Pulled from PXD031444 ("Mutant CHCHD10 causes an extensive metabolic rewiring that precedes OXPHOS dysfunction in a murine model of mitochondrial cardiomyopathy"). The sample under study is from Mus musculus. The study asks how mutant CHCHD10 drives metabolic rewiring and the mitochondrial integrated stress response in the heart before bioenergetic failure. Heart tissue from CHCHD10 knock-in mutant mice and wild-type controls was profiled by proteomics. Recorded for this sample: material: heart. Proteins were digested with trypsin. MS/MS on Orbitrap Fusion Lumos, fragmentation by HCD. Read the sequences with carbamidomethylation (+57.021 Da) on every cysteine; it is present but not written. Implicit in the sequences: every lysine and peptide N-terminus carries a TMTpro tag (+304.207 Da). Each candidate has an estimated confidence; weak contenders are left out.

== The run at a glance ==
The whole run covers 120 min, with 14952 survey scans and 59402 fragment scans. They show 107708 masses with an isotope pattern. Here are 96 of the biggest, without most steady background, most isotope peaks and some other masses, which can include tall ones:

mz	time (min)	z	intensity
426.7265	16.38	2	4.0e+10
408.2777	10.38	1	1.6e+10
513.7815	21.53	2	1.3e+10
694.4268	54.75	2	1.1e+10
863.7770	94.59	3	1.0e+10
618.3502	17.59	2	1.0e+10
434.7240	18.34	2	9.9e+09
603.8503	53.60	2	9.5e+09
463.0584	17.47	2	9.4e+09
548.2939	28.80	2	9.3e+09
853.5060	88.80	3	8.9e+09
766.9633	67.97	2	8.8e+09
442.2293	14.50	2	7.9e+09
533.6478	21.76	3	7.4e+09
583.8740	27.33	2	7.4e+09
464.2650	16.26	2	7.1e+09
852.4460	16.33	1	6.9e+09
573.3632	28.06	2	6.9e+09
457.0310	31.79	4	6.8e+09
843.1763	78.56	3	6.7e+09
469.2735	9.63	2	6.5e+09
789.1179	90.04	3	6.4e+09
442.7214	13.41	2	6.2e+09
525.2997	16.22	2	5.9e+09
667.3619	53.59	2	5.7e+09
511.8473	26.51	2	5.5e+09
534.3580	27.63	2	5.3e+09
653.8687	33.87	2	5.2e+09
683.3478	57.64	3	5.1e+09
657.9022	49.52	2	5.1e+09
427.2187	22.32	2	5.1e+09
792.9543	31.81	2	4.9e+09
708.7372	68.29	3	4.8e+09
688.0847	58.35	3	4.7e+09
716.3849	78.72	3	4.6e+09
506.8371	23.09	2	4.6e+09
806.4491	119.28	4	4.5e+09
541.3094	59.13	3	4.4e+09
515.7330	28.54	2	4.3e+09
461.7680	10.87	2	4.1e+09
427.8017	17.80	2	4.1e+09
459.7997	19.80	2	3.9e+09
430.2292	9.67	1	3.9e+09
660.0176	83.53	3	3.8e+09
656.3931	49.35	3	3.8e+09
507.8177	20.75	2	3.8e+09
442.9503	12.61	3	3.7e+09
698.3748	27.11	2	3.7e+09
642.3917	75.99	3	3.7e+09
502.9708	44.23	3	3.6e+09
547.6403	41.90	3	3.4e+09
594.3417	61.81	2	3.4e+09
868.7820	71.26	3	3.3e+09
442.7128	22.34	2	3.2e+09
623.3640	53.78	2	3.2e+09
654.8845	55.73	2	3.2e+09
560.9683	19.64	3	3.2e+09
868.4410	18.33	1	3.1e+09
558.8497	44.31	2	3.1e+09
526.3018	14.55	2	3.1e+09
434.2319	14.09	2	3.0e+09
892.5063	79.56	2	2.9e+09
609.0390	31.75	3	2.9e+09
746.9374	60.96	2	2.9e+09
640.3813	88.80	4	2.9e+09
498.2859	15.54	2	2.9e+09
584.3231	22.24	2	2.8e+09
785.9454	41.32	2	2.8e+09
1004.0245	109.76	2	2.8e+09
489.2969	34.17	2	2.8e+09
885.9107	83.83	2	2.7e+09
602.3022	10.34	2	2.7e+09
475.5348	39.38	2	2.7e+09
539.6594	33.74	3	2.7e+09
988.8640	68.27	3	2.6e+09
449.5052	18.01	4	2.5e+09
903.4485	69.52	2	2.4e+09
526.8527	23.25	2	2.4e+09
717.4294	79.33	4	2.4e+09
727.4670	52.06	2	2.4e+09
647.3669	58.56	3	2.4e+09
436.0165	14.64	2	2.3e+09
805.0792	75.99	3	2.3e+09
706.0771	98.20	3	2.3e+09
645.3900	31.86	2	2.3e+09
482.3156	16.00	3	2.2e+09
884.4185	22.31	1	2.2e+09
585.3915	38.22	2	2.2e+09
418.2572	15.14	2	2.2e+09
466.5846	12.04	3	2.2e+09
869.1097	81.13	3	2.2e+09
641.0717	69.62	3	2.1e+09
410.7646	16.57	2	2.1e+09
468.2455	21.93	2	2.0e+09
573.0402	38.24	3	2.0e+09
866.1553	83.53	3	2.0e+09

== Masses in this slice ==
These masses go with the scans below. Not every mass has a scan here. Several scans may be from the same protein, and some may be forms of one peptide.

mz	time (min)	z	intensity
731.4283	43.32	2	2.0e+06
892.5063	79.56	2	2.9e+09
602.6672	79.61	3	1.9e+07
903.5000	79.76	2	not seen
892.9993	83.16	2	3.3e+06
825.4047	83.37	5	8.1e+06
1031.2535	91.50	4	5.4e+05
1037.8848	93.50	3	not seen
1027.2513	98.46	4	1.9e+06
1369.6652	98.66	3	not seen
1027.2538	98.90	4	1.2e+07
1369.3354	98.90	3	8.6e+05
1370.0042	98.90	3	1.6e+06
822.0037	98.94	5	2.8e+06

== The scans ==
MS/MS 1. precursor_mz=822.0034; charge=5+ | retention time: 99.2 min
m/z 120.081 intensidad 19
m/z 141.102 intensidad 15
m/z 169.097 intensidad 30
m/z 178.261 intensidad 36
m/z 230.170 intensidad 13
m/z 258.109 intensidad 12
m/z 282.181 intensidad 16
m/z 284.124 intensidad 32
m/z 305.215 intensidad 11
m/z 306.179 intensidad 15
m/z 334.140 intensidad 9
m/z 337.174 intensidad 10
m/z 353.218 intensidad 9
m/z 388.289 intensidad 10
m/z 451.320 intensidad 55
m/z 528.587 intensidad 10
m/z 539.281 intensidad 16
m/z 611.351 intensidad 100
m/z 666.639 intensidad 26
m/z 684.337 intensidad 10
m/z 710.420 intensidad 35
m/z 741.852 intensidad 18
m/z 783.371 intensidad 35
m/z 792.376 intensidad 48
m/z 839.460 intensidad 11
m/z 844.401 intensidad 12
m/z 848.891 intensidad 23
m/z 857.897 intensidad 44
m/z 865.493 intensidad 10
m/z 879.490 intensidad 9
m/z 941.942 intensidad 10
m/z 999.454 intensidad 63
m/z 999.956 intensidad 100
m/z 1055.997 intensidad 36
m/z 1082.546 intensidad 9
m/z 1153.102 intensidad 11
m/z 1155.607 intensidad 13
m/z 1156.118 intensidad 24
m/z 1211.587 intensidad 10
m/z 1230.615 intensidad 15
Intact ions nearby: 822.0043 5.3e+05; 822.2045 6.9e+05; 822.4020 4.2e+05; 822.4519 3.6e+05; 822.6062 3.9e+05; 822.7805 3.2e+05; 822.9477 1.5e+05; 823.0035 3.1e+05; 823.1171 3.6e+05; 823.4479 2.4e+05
Peak assignments:
120.081	immonium F
141.102	int. PA-CO
169.097	int. PA
258.109	int. QE
282.181	int. LPA
284.124	int. PAD
305.215	tag ion
306.179	y(2)++
334.140	int. ADF
337.174	b(3)++
353.218	int. PAIA
451.320	y(1)
528.587	b(11)+++
539.281	int. PAIAAD
611.351	y(2)
666.639	b(15)+++
684.337	b(9)++
710.420	y(3)
741.852	b(10)++
783.371	b(11)-H2O++
792.376	b(11)++
839.460	y(4)
848.891	b(12)-H2O++
857.897	b(12)++
941.942	b(14)++
999.454	b(15)++
999.956	b(15)++ isotope
1055.997	b(16)++
1082.546	y(6)
1211.587	y(7)
1230.615	b(8)
Top candidate: AHCLSEVEHDTMPADLPAIAADFVEDQEVCK
Reliability: 99%

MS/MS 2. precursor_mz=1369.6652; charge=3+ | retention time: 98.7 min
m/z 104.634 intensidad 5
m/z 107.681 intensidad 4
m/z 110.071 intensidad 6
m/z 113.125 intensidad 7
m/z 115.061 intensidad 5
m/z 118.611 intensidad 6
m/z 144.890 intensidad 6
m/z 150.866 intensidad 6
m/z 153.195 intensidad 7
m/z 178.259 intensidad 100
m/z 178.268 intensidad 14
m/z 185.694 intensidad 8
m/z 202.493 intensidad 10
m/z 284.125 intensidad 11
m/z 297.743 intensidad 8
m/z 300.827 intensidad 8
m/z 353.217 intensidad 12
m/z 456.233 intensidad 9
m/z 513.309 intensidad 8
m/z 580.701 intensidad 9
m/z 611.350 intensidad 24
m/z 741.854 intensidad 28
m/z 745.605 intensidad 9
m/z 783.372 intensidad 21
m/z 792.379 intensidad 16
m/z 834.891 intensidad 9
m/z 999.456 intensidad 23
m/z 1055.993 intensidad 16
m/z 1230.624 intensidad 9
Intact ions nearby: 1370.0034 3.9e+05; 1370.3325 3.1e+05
Peak assignments:
110.071	immonium H
284.125	int. PAD
353.217	int. PAIA
513.309	b(2)
611.350	y(2)
741.854	b(10)++
783.372	b(11)-H2O++
792.379	b(11)++
999.456	b(15)++
1055.993	b(16)++
1230.624	b(8)
Top candidate: AHCLSEVEHDTMPADLPAIAADFVEDQEVCK at M+1
Reliability: 55%

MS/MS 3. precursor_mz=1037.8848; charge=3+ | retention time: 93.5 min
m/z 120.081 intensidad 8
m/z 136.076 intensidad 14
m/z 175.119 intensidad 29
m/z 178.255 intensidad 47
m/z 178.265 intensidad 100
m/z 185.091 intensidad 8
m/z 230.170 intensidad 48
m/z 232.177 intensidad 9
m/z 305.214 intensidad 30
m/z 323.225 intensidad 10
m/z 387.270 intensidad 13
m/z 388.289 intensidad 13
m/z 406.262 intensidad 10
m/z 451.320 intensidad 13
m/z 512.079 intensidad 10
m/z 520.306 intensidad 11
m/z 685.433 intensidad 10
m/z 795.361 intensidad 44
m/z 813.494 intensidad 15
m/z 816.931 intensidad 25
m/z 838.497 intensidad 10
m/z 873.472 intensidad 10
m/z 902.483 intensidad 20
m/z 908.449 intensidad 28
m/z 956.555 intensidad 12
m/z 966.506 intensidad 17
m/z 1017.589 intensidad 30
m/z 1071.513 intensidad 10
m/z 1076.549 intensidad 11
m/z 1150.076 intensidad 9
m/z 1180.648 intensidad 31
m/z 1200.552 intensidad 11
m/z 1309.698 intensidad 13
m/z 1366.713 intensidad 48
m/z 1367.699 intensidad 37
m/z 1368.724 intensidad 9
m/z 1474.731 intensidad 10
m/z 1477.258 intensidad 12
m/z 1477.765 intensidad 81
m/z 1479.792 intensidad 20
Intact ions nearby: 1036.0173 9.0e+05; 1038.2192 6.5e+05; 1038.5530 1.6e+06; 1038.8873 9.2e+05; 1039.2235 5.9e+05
Peak assignments:
120.081	immonium F
136.076	immonium Y
175.119	y(1)
305.214	tag ion
387.270	y(3)
406.262	b(1)
520.306	b(2)
685.433	y(6)
795.361	b(4)
813.494	y(7)
816.931	b(8)++
838.497	int. LYEK
873.472	b(9)++
908.449	b(5)
956.555	y(14)++
966.506	b(11)++
1017.589	y(9)
1071.513	b(6)
1076.549	b(13)++
1150.076	b(14)++
1180.648	y(10)
1200.552	b(7)
1309.698	y(11)
1366.713	y(12)
1479.792	y(13)
Top candidate: TNCDLYEKLGEYGFQNAILVR
Reliability: 99%

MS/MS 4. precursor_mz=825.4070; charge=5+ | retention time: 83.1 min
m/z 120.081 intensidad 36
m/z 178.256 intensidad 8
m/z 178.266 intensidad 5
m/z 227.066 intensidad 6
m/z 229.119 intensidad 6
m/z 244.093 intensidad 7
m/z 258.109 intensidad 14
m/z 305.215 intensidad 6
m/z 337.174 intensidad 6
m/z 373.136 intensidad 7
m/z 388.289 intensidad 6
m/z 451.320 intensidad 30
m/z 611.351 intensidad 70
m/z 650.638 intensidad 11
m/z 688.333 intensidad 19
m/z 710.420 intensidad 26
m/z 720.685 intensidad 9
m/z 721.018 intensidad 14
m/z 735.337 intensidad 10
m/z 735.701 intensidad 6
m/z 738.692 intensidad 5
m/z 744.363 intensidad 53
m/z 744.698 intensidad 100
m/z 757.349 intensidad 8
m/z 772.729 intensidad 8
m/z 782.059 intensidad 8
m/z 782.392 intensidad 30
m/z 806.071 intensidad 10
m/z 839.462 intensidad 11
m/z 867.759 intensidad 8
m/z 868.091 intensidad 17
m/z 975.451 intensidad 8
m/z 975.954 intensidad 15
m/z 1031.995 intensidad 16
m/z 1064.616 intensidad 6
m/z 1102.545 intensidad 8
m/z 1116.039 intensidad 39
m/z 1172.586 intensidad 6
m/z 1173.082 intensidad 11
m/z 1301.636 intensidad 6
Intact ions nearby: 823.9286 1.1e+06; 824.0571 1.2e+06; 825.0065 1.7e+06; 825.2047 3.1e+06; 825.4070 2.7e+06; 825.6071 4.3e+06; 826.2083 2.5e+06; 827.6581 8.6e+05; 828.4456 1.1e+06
Peak assignments:
120.081	immonium F
258.109	int. AAD
305.215	tag ion
337.174	b(3)++
373.136	int. EDQ
451.320	y(1)
611.351	y(2)
710.420	y(3)
839.462	y(4)
Top candidate: AHCLSEVEHDTM[+15.9949]PADLPAIAADFVEDQEVCK at M+1
Reliability: 45%
Other possibilities: AHCLSEVEH[+15.9949]DTMPADLPAIAADFVEDQEVCK at M+1 (5%)
The peaks do not settle the modification site.

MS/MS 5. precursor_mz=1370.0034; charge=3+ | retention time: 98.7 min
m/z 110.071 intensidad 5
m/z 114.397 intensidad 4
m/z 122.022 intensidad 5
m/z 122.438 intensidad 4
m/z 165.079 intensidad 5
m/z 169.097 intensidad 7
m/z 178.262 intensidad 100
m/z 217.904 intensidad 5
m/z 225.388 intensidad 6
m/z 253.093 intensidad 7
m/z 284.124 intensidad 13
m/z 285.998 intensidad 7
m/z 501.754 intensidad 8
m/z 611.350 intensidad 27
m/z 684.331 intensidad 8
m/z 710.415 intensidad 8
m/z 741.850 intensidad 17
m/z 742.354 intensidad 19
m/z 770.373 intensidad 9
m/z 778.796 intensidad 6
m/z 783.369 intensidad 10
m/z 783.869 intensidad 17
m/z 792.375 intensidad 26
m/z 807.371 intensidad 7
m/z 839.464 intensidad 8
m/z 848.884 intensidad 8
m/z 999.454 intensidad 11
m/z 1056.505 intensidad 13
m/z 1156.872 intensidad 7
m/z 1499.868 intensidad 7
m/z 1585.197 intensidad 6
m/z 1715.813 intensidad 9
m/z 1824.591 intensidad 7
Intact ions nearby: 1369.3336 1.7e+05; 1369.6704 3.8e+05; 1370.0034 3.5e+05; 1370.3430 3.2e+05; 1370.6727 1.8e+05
Peak assignments:
110.071	immonium H
284.124	int. PAD
501.754	b(6)++
611.350	y(2)
684.331	b(9)++
710.415	y(3)
741.850	b(10)++
742.354	b(10)++ isotope
783.369	b(11)-H2O++
783.869	b(11)-H2O++ isotope
792.375	b(11)++
839.464	y(4)
848.884	b(12)-H2O++
999.454	b(15)++
Top candidate: AHCLSEVEHDTMPADLPAIAADFVEDQEVCK at M+2
Reliability: 85%

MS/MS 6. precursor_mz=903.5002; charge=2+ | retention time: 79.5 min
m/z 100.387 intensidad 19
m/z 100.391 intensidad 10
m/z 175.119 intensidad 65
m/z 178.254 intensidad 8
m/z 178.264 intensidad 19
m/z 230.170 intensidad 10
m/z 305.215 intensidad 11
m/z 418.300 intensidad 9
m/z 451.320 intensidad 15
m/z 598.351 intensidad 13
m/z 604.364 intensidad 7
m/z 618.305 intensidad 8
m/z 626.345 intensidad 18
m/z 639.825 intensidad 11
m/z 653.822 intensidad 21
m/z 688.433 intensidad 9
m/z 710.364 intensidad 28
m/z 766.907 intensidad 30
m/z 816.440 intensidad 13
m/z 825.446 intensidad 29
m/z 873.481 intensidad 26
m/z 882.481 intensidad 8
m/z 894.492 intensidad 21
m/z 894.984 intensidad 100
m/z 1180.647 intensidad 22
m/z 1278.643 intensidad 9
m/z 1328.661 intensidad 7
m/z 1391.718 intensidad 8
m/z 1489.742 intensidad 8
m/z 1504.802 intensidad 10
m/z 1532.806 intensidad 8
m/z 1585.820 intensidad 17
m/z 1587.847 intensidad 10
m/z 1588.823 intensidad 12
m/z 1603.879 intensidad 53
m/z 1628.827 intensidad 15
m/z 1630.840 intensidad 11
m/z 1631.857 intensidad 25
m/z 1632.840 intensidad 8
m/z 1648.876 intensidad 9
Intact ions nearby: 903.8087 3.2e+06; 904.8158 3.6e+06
Peak assignments:
175.119	y(1)
305.215	tag ion
418.300	b(1)
598.351	a(3)
626.345	b(3)
894.492	precursor-H2O++
894.984	precursor-NH3++
1180.647	y(10)
1504.802	a(11)
1532.806	b(11)
Top candidate: LGEYGFQNAILVR and a sodium ion in place of a proton (+21.982 Da), position not fixed by the fragments
Reliability: 30%
Other possibilities: LGEYGFQNALIVR plus a sodium ion in place of a proton (+21.982 Da), site not determined (5%)
I/L variants: identical fragment masses.

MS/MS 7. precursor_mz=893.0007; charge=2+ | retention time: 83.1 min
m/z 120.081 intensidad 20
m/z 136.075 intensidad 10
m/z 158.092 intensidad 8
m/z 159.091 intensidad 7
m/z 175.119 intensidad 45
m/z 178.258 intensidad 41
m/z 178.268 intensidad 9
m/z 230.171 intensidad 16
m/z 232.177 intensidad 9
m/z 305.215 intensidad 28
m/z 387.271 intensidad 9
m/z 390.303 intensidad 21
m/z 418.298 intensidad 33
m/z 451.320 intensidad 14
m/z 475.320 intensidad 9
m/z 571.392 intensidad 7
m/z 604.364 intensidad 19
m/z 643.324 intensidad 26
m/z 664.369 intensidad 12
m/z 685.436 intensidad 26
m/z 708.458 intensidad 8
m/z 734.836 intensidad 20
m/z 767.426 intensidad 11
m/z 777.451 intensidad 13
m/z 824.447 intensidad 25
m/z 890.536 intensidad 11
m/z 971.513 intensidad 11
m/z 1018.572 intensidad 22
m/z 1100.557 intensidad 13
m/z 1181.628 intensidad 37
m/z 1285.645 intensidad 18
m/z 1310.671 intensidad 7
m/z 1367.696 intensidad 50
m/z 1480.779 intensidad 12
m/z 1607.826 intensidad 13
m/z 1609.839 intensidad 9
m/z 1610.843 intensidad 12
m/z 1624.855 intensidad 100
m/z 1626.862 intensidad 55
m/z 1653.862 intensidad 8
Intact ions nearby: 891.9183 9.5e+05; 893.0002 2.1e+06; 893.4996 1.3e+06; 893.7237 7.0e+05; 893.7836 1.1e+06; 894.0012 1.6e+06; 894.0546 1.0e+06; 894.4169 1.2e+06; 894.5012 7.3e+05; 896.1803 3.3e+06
Compared with scan 3, the neutral mass is about 1326.65 Da lighter. Recurring here: scan 3's y(1), y(3) and y(6).
Peak assignments:
120.081	immonium F
136.075	immonium Y
158.092	y(1)-NH3
175.119	y(1)
305.215	tag ion
387.271	y(3)
390.303	a(1)
418.298	b(1)
475.320	b(2)
571.392	y(5)
604.364	b(3)
685.436	y(6)
767.426	b(4)
824.447	b(5)
971.513	b(6)
1018.572	y(9)
1100.557	b(7)
1181.628	y(10)
1285.645	b(9)
1310.671	y(11)
1367.696	y(12)
Top candidate: LGEYGFQ[+0.9840]NAILVR
Reliability: 80%
Other possibilities: LGEYGFQ[+0.9840]NALIVR (15%)
I/L variants: identical fragment masses.

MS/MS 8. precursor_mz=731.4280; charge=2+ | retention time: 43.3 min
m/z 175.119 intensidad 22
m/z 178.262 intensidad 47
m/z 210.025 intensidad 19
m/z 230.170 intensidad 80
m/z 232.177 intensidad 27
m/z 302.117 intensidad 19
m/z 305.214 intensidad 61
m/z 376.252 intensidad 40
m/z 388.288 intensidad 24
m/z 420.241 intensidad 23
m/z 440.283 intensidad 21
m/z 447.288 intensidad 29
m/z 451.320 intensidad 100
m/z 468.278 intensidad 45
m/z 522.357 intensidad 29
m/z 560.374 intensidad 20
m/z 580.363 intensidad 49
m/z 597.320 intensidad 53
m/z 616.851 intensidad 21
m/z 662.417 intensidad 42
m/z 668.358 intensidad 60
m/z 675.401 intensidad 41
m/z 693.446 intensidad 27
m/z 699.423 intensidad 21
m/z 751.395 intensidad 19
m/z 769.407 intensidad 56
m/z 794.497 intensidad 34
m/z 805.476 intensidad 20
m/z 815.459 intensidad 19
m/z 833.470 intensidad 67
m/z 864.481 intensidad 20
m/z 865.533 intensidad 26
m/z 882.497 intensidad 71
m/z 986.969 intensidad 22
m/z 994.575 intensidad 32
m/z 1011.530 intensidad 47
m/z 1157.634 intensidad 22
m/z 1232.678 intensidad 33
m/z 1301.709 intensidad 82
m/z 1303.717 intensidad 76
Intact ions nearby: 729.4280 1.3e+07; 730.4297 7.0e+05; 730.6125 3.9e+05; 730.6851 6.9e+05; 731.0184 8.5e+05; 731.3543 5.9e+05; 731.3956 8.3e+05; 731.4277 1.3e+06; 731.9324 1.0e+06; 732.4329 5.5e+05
Peak assignments:
305.214	tag ion
440.283	a(1)
451.320	y(1)
468.278	b(1)
580.363	y(2)
597.320	b(2)
668.358	b(3)
693.446	y(3)
751.395	b(4)-H2O
769.407	b(4)
794.497	y(4)
864.481	b(5)-H2O
865.533	y(5)
882.497	b(5)
994.575	y(6)
1011.530	b(6)
Top candidate: YEATLEK
Reliability: 99%

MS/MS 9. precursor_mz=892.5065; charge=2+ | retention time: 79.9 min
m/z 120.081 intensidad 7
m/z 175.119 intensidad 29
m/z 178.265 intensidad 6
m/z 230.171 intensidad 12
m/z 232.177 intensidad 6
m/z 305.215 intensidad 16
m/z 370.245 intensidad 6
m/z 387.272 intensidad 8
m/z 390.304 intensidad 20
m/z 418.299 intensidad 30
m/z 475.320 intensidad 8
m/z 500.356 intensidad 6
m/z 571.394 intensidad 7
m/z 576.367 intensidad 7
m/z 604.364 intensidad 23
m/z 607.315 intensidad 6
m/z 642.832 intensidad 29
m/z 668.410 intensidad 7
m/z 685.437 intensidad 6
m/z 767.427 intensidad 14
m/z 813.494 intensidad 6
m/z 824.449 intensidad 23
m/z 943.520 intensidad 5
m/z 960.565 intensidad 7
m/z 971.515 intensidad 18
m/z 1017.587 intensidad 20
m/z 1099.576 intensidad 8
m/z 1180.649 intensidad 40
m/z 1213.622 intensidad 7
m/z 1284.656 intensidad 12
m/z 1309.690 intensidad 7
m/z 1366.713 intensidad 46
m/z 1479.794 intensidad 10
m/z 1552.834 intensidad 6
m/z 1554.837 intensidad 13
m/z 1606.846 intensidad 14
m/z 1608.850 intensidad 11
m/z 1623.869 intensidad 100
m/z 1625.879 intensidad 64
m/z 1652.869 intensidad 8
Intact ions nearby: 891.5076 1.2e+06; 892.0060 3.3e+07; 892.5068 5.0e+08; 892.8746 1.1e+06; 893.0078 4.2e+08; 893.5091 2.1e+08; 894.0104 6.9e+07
Relative to scan 3, this peptide measures about 1327.63 Da lighter. Shared peaks include that scan's y(1), y(3), y(6), y(7), y(9), y(10), y(11) and y(12).
Peak assignments:
120.081	immonium F
175.119	y(1)
305.215	tag ion
370.245	y(3)-NH3
387.272	y(3)
390.304	a(1)
418.299	b(1)
475.320	b(2)
500.356	y(4)
571.394	y(5)
576.367	a(3)
604.364	b(3)
668.410	y(6)-NH3
685.437	y(6)
767.427	b(4)
813.494	y(7)
824.449	b(5)
943.520	a(6)
960.565	y(8)
971.515	b(6)
1017.587	y(9)
1099.576	b(7)
1180.649	y(10)
1213.622	b(8)
1284.656	b(9)
1309.690	y(11)
1366.713	y(12)
Top candidate: LGEYGFQNAILVR
Reliability: 75%
Other possibilities: LGEYGFQNALIVR (20%)
I/L variants: identical fragment masses.

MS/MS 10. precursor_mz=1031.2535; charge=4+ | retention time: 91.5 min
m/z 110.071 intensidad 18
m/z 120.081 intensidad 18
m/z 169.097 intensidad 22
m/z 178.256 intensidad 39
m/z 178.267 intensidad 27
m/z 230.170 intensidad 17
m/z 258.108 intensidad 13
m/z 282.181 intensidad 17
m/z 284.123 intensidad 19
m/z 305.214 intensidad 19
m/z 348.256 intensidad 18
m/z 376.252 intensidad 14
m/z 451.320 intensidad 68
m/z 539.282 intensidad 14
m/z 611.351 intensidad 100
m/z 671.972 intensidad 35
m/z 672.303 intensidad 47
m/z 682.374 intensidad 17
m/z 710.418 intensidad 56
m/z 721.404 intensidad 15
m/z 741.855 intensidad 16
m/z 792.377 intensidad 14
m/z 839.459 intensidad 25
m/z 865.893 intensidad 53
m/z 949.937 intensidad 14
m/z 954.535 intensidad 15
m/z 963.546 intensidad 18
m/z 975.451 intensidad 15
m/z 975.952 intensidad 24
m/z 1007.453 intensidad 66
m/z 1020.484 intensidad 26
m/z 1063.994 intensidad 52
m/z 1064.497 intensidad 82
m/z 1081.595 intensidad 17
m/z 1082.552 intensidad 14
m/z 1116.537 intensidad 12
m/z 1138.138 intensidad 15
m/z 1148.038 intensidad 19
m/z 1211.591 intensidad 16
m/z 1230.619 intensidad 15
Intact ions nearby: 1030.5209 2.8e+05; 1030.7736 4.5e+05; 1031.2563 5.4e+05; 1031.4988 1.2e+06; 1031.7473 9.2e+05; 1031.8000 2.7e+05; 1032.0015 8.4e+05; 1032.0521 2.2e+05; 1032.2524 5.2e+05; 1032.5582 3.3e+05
Against scan 1, the neutral mass is about 16.00 Da heavier. The peaks in common include scan 1's b(10)++, b(11)++, y(1), y(2), y(3), y(4), y(6) and y(7). Moved by the same mass, divided by the ion's charge: scan 1's b(12)++ to 865.893, b(14)++ to 949.937, b(15)++ to 1007.453, b(15)+++ to 671.972, b(16)++ to 1063.994.
Peak assignments:
110.071	immonium H
120.081	immonium F
169.097	int. PA
258.108	int. QE
282.181	int. LPA
284.123	int. PAD
305.214	tag ion
348.256	a(1)
376.252	b(1)
451.320	y(1)
539.282	int. PAIAAD
611.351	y(2)
671.972	b(15)+++
672.303	b(15)+++ isotope
710.418	y(3)
741.855	b(10)++
792.377	b(11)++
839.459	y(4)
865.893	b(12)++
949.937	b(14)++
1007.453	b(15)++
1063.994	b(16)++
1064.497	b(16)++ isotope
1082.552	y(6)
1148.038	b(18)++
1211.591	y(7)
1230.619	b(8)
Top candidate: AHCLSEVEHDTM[+15.9949]PADLPAIAADFVEDQEVCK
Reliability: 99%

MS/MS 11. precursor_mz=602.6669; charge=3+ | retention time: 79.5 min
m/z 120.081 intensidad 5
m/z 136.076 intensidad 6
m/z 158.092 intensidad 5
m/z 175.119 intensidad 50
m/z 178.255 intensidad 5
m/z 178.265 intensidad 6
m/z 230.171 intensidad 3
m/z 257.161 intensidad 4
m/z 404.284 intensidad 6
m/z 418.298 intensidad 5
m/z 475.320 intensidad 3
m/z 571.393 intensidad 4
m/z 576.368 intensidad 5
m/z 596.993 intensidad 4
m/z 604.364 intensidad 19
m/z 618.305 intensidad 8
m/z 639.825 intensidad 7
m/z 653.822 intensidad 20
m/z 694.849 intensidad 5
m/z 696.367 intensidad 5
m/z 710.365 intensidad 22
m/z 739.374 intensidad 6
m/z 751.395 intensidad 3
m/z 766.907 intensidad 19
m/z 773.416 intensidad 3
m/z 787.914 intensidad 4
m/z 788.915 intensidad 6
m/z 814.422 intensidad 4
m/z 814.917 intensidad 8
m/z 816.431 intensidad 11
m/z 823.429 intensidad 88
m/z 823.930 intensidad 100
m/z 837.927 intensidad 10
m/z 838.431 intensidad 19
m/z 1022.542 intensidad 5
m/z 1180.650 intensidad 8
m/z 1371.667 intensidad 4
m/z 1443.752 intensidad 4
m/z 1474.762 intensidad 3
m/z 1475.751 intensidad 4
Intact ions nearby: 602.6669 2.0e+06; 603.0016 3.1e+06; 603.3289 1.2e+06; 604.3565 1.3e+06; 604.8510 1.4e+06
Peak assignments:
120.081	immonium F
136.076	immonium Y
158.092	y(1)-NH3
175.119	y(1)
257.161	y(2)-NH3
418.298	b(1)
475.320	b(2)
571.393	y(5)
596.993	precursor-NH3+++
694.849	y(12)++
1180.650	y(10)
1371.667	y(12)-NH3
Top candidate: LGEYGFQNAILVR with a sodium ion in place of a proton (+21.982 Da) (unlocalised)
Reliability: 30%
Other possibilities: LGEYGFQNALIVR with a sodium ion in place of a proton (+21.982 Da); the site is not settled (5%)
I/L variants: identical fragment masses.

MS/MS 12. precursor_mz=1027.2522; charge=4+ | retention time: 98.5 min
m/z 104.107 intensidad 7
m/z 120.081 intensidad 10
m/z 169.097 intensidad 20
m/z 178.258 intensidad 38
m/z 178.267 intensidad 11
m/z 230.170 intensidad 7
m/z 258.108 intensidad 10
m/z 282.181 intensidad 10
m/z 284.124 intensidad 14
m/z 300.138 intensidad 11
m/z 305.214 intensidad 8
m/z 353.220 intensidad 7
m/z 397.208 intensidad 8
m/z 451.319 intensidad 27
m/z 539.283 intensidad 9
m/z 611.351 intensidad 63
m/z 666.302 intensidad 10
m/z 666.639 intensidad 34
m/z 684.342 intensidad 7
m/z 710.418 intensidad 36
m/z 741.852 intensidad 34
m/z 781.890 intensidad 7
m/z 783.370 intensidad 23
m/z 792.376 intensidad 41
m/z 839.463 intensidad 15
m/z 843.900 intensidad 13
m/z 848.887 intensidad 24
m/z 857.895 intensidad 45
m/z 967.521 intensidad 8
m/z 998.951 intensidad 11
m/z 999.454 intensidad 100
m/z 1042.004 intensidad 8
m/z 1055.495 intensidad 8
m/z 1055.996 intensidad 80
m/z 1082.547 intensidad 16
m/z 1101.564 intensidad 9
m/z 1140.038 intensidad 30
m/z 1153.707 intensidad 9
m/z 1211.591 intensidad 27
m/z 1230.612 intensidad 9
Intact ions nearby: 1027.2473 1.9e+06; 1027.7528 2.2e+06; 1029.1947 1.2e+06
Same neutral mass as scan 1, at another charge. The peaks in common include scan 1's b(15)+++, b(16)++, y(1), y(2), y(3), y(4), y(6) and y(7).
Peak assignments:
120.081	immonium F
169.097	int. PA
258.108	int. QE
282.181	int. LPA
284.124	int. PAD
300.138	int. MPA
305.214	tag ion
353.220	int. PAIA
397.208	int. PADL
451.319	y(1)
539.283	int. PAIAAD
611.351	y(2)
666.639	b(15)+++
684.342	b(9)++
710.418	y(3)
741.852	b(10)++
783.370	b(11)-H2O++
792.376	b(11)++
839.463	y(4)
848.887	b(12)-H2O++
857.895	b(12)++
967.521	y(5)
999.454	b(15)++
1055.996	b(16)++
1082.547	y(6)
1101.564	b(7)
1140.038	b(18)++
1211.591	y(7)
1230.612	b(8)
Top candidate: AHCLSEVEHDTMPADLPAIAADFVEDQEVCK
Reliability: 99%

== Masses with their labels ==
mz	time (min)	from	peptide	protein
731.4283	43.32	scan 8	YEATLEK	Alb
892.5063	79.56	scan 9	LGEYGFQNAILVR (I or L uncertain)	Alb
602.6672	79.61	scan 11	LGEYGFQNAILVR with a sodium ion in place of a proton (+21.982 Da); the site is not settled (only a guess)	Alb, if the peptide is right
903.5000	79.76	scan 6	LGEYGFQNAILVR and a sodium ion in place of a proton (+21.982 Da), position not fixed by the fragments (only a guess)	Alb, if the peptide is right
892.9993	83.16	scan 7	LGEYGFQ[+0.9840]NAILVR (I or L uncertain)	Alb
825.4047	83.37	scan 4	AHCLSEVEHDTM[+15.9949]PADLPAIAADFVEDQEVCK at M+1 (only a guess)	Alb, if the peptide is right
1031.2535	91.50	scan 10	AHCLSEVEHDTM[+15.9949]PADLPAIAADFVEDQEVCK	Alb
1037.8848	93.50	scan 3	TNCDLYEKLGEYGFQNAILVR	Alb
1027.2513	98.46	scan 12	AHCLSEVEHDTMPADLPAIAADFVEDQEVCK	Alb
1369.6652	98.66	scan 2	AHCLSEVEHDTMPADLPAIAADFVEDQEVCK at M+1 (uncertain)	Alb, if the peptide is right
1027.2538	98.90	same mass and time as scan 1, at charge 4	AHCLSEVEHDTMPADLPAIAADFVEDQEVCK	Alb
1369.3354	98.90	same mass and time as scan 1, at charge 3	AHCLSEVEHDTMPADLPAIAADFVEDQEVCK	Alb
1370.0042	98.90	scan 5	AHCLSEVEHDTMPADLPAIAADFVEDQEVCK at M+2	Alb
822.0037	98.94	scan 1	AHCLSEVEHDTMPADLPAIAADFVEDQEVCK	Alb

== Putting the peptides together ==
- Scans 1, 3, 5, 7, 8, 9, 10 and 12: 4 peptides of Albumin (Alb, P07724). These scans cover residues 311-341, 377-383 and 414-434 of its 608 residues. Scans 2, 4, 6 and 11 may belong here too.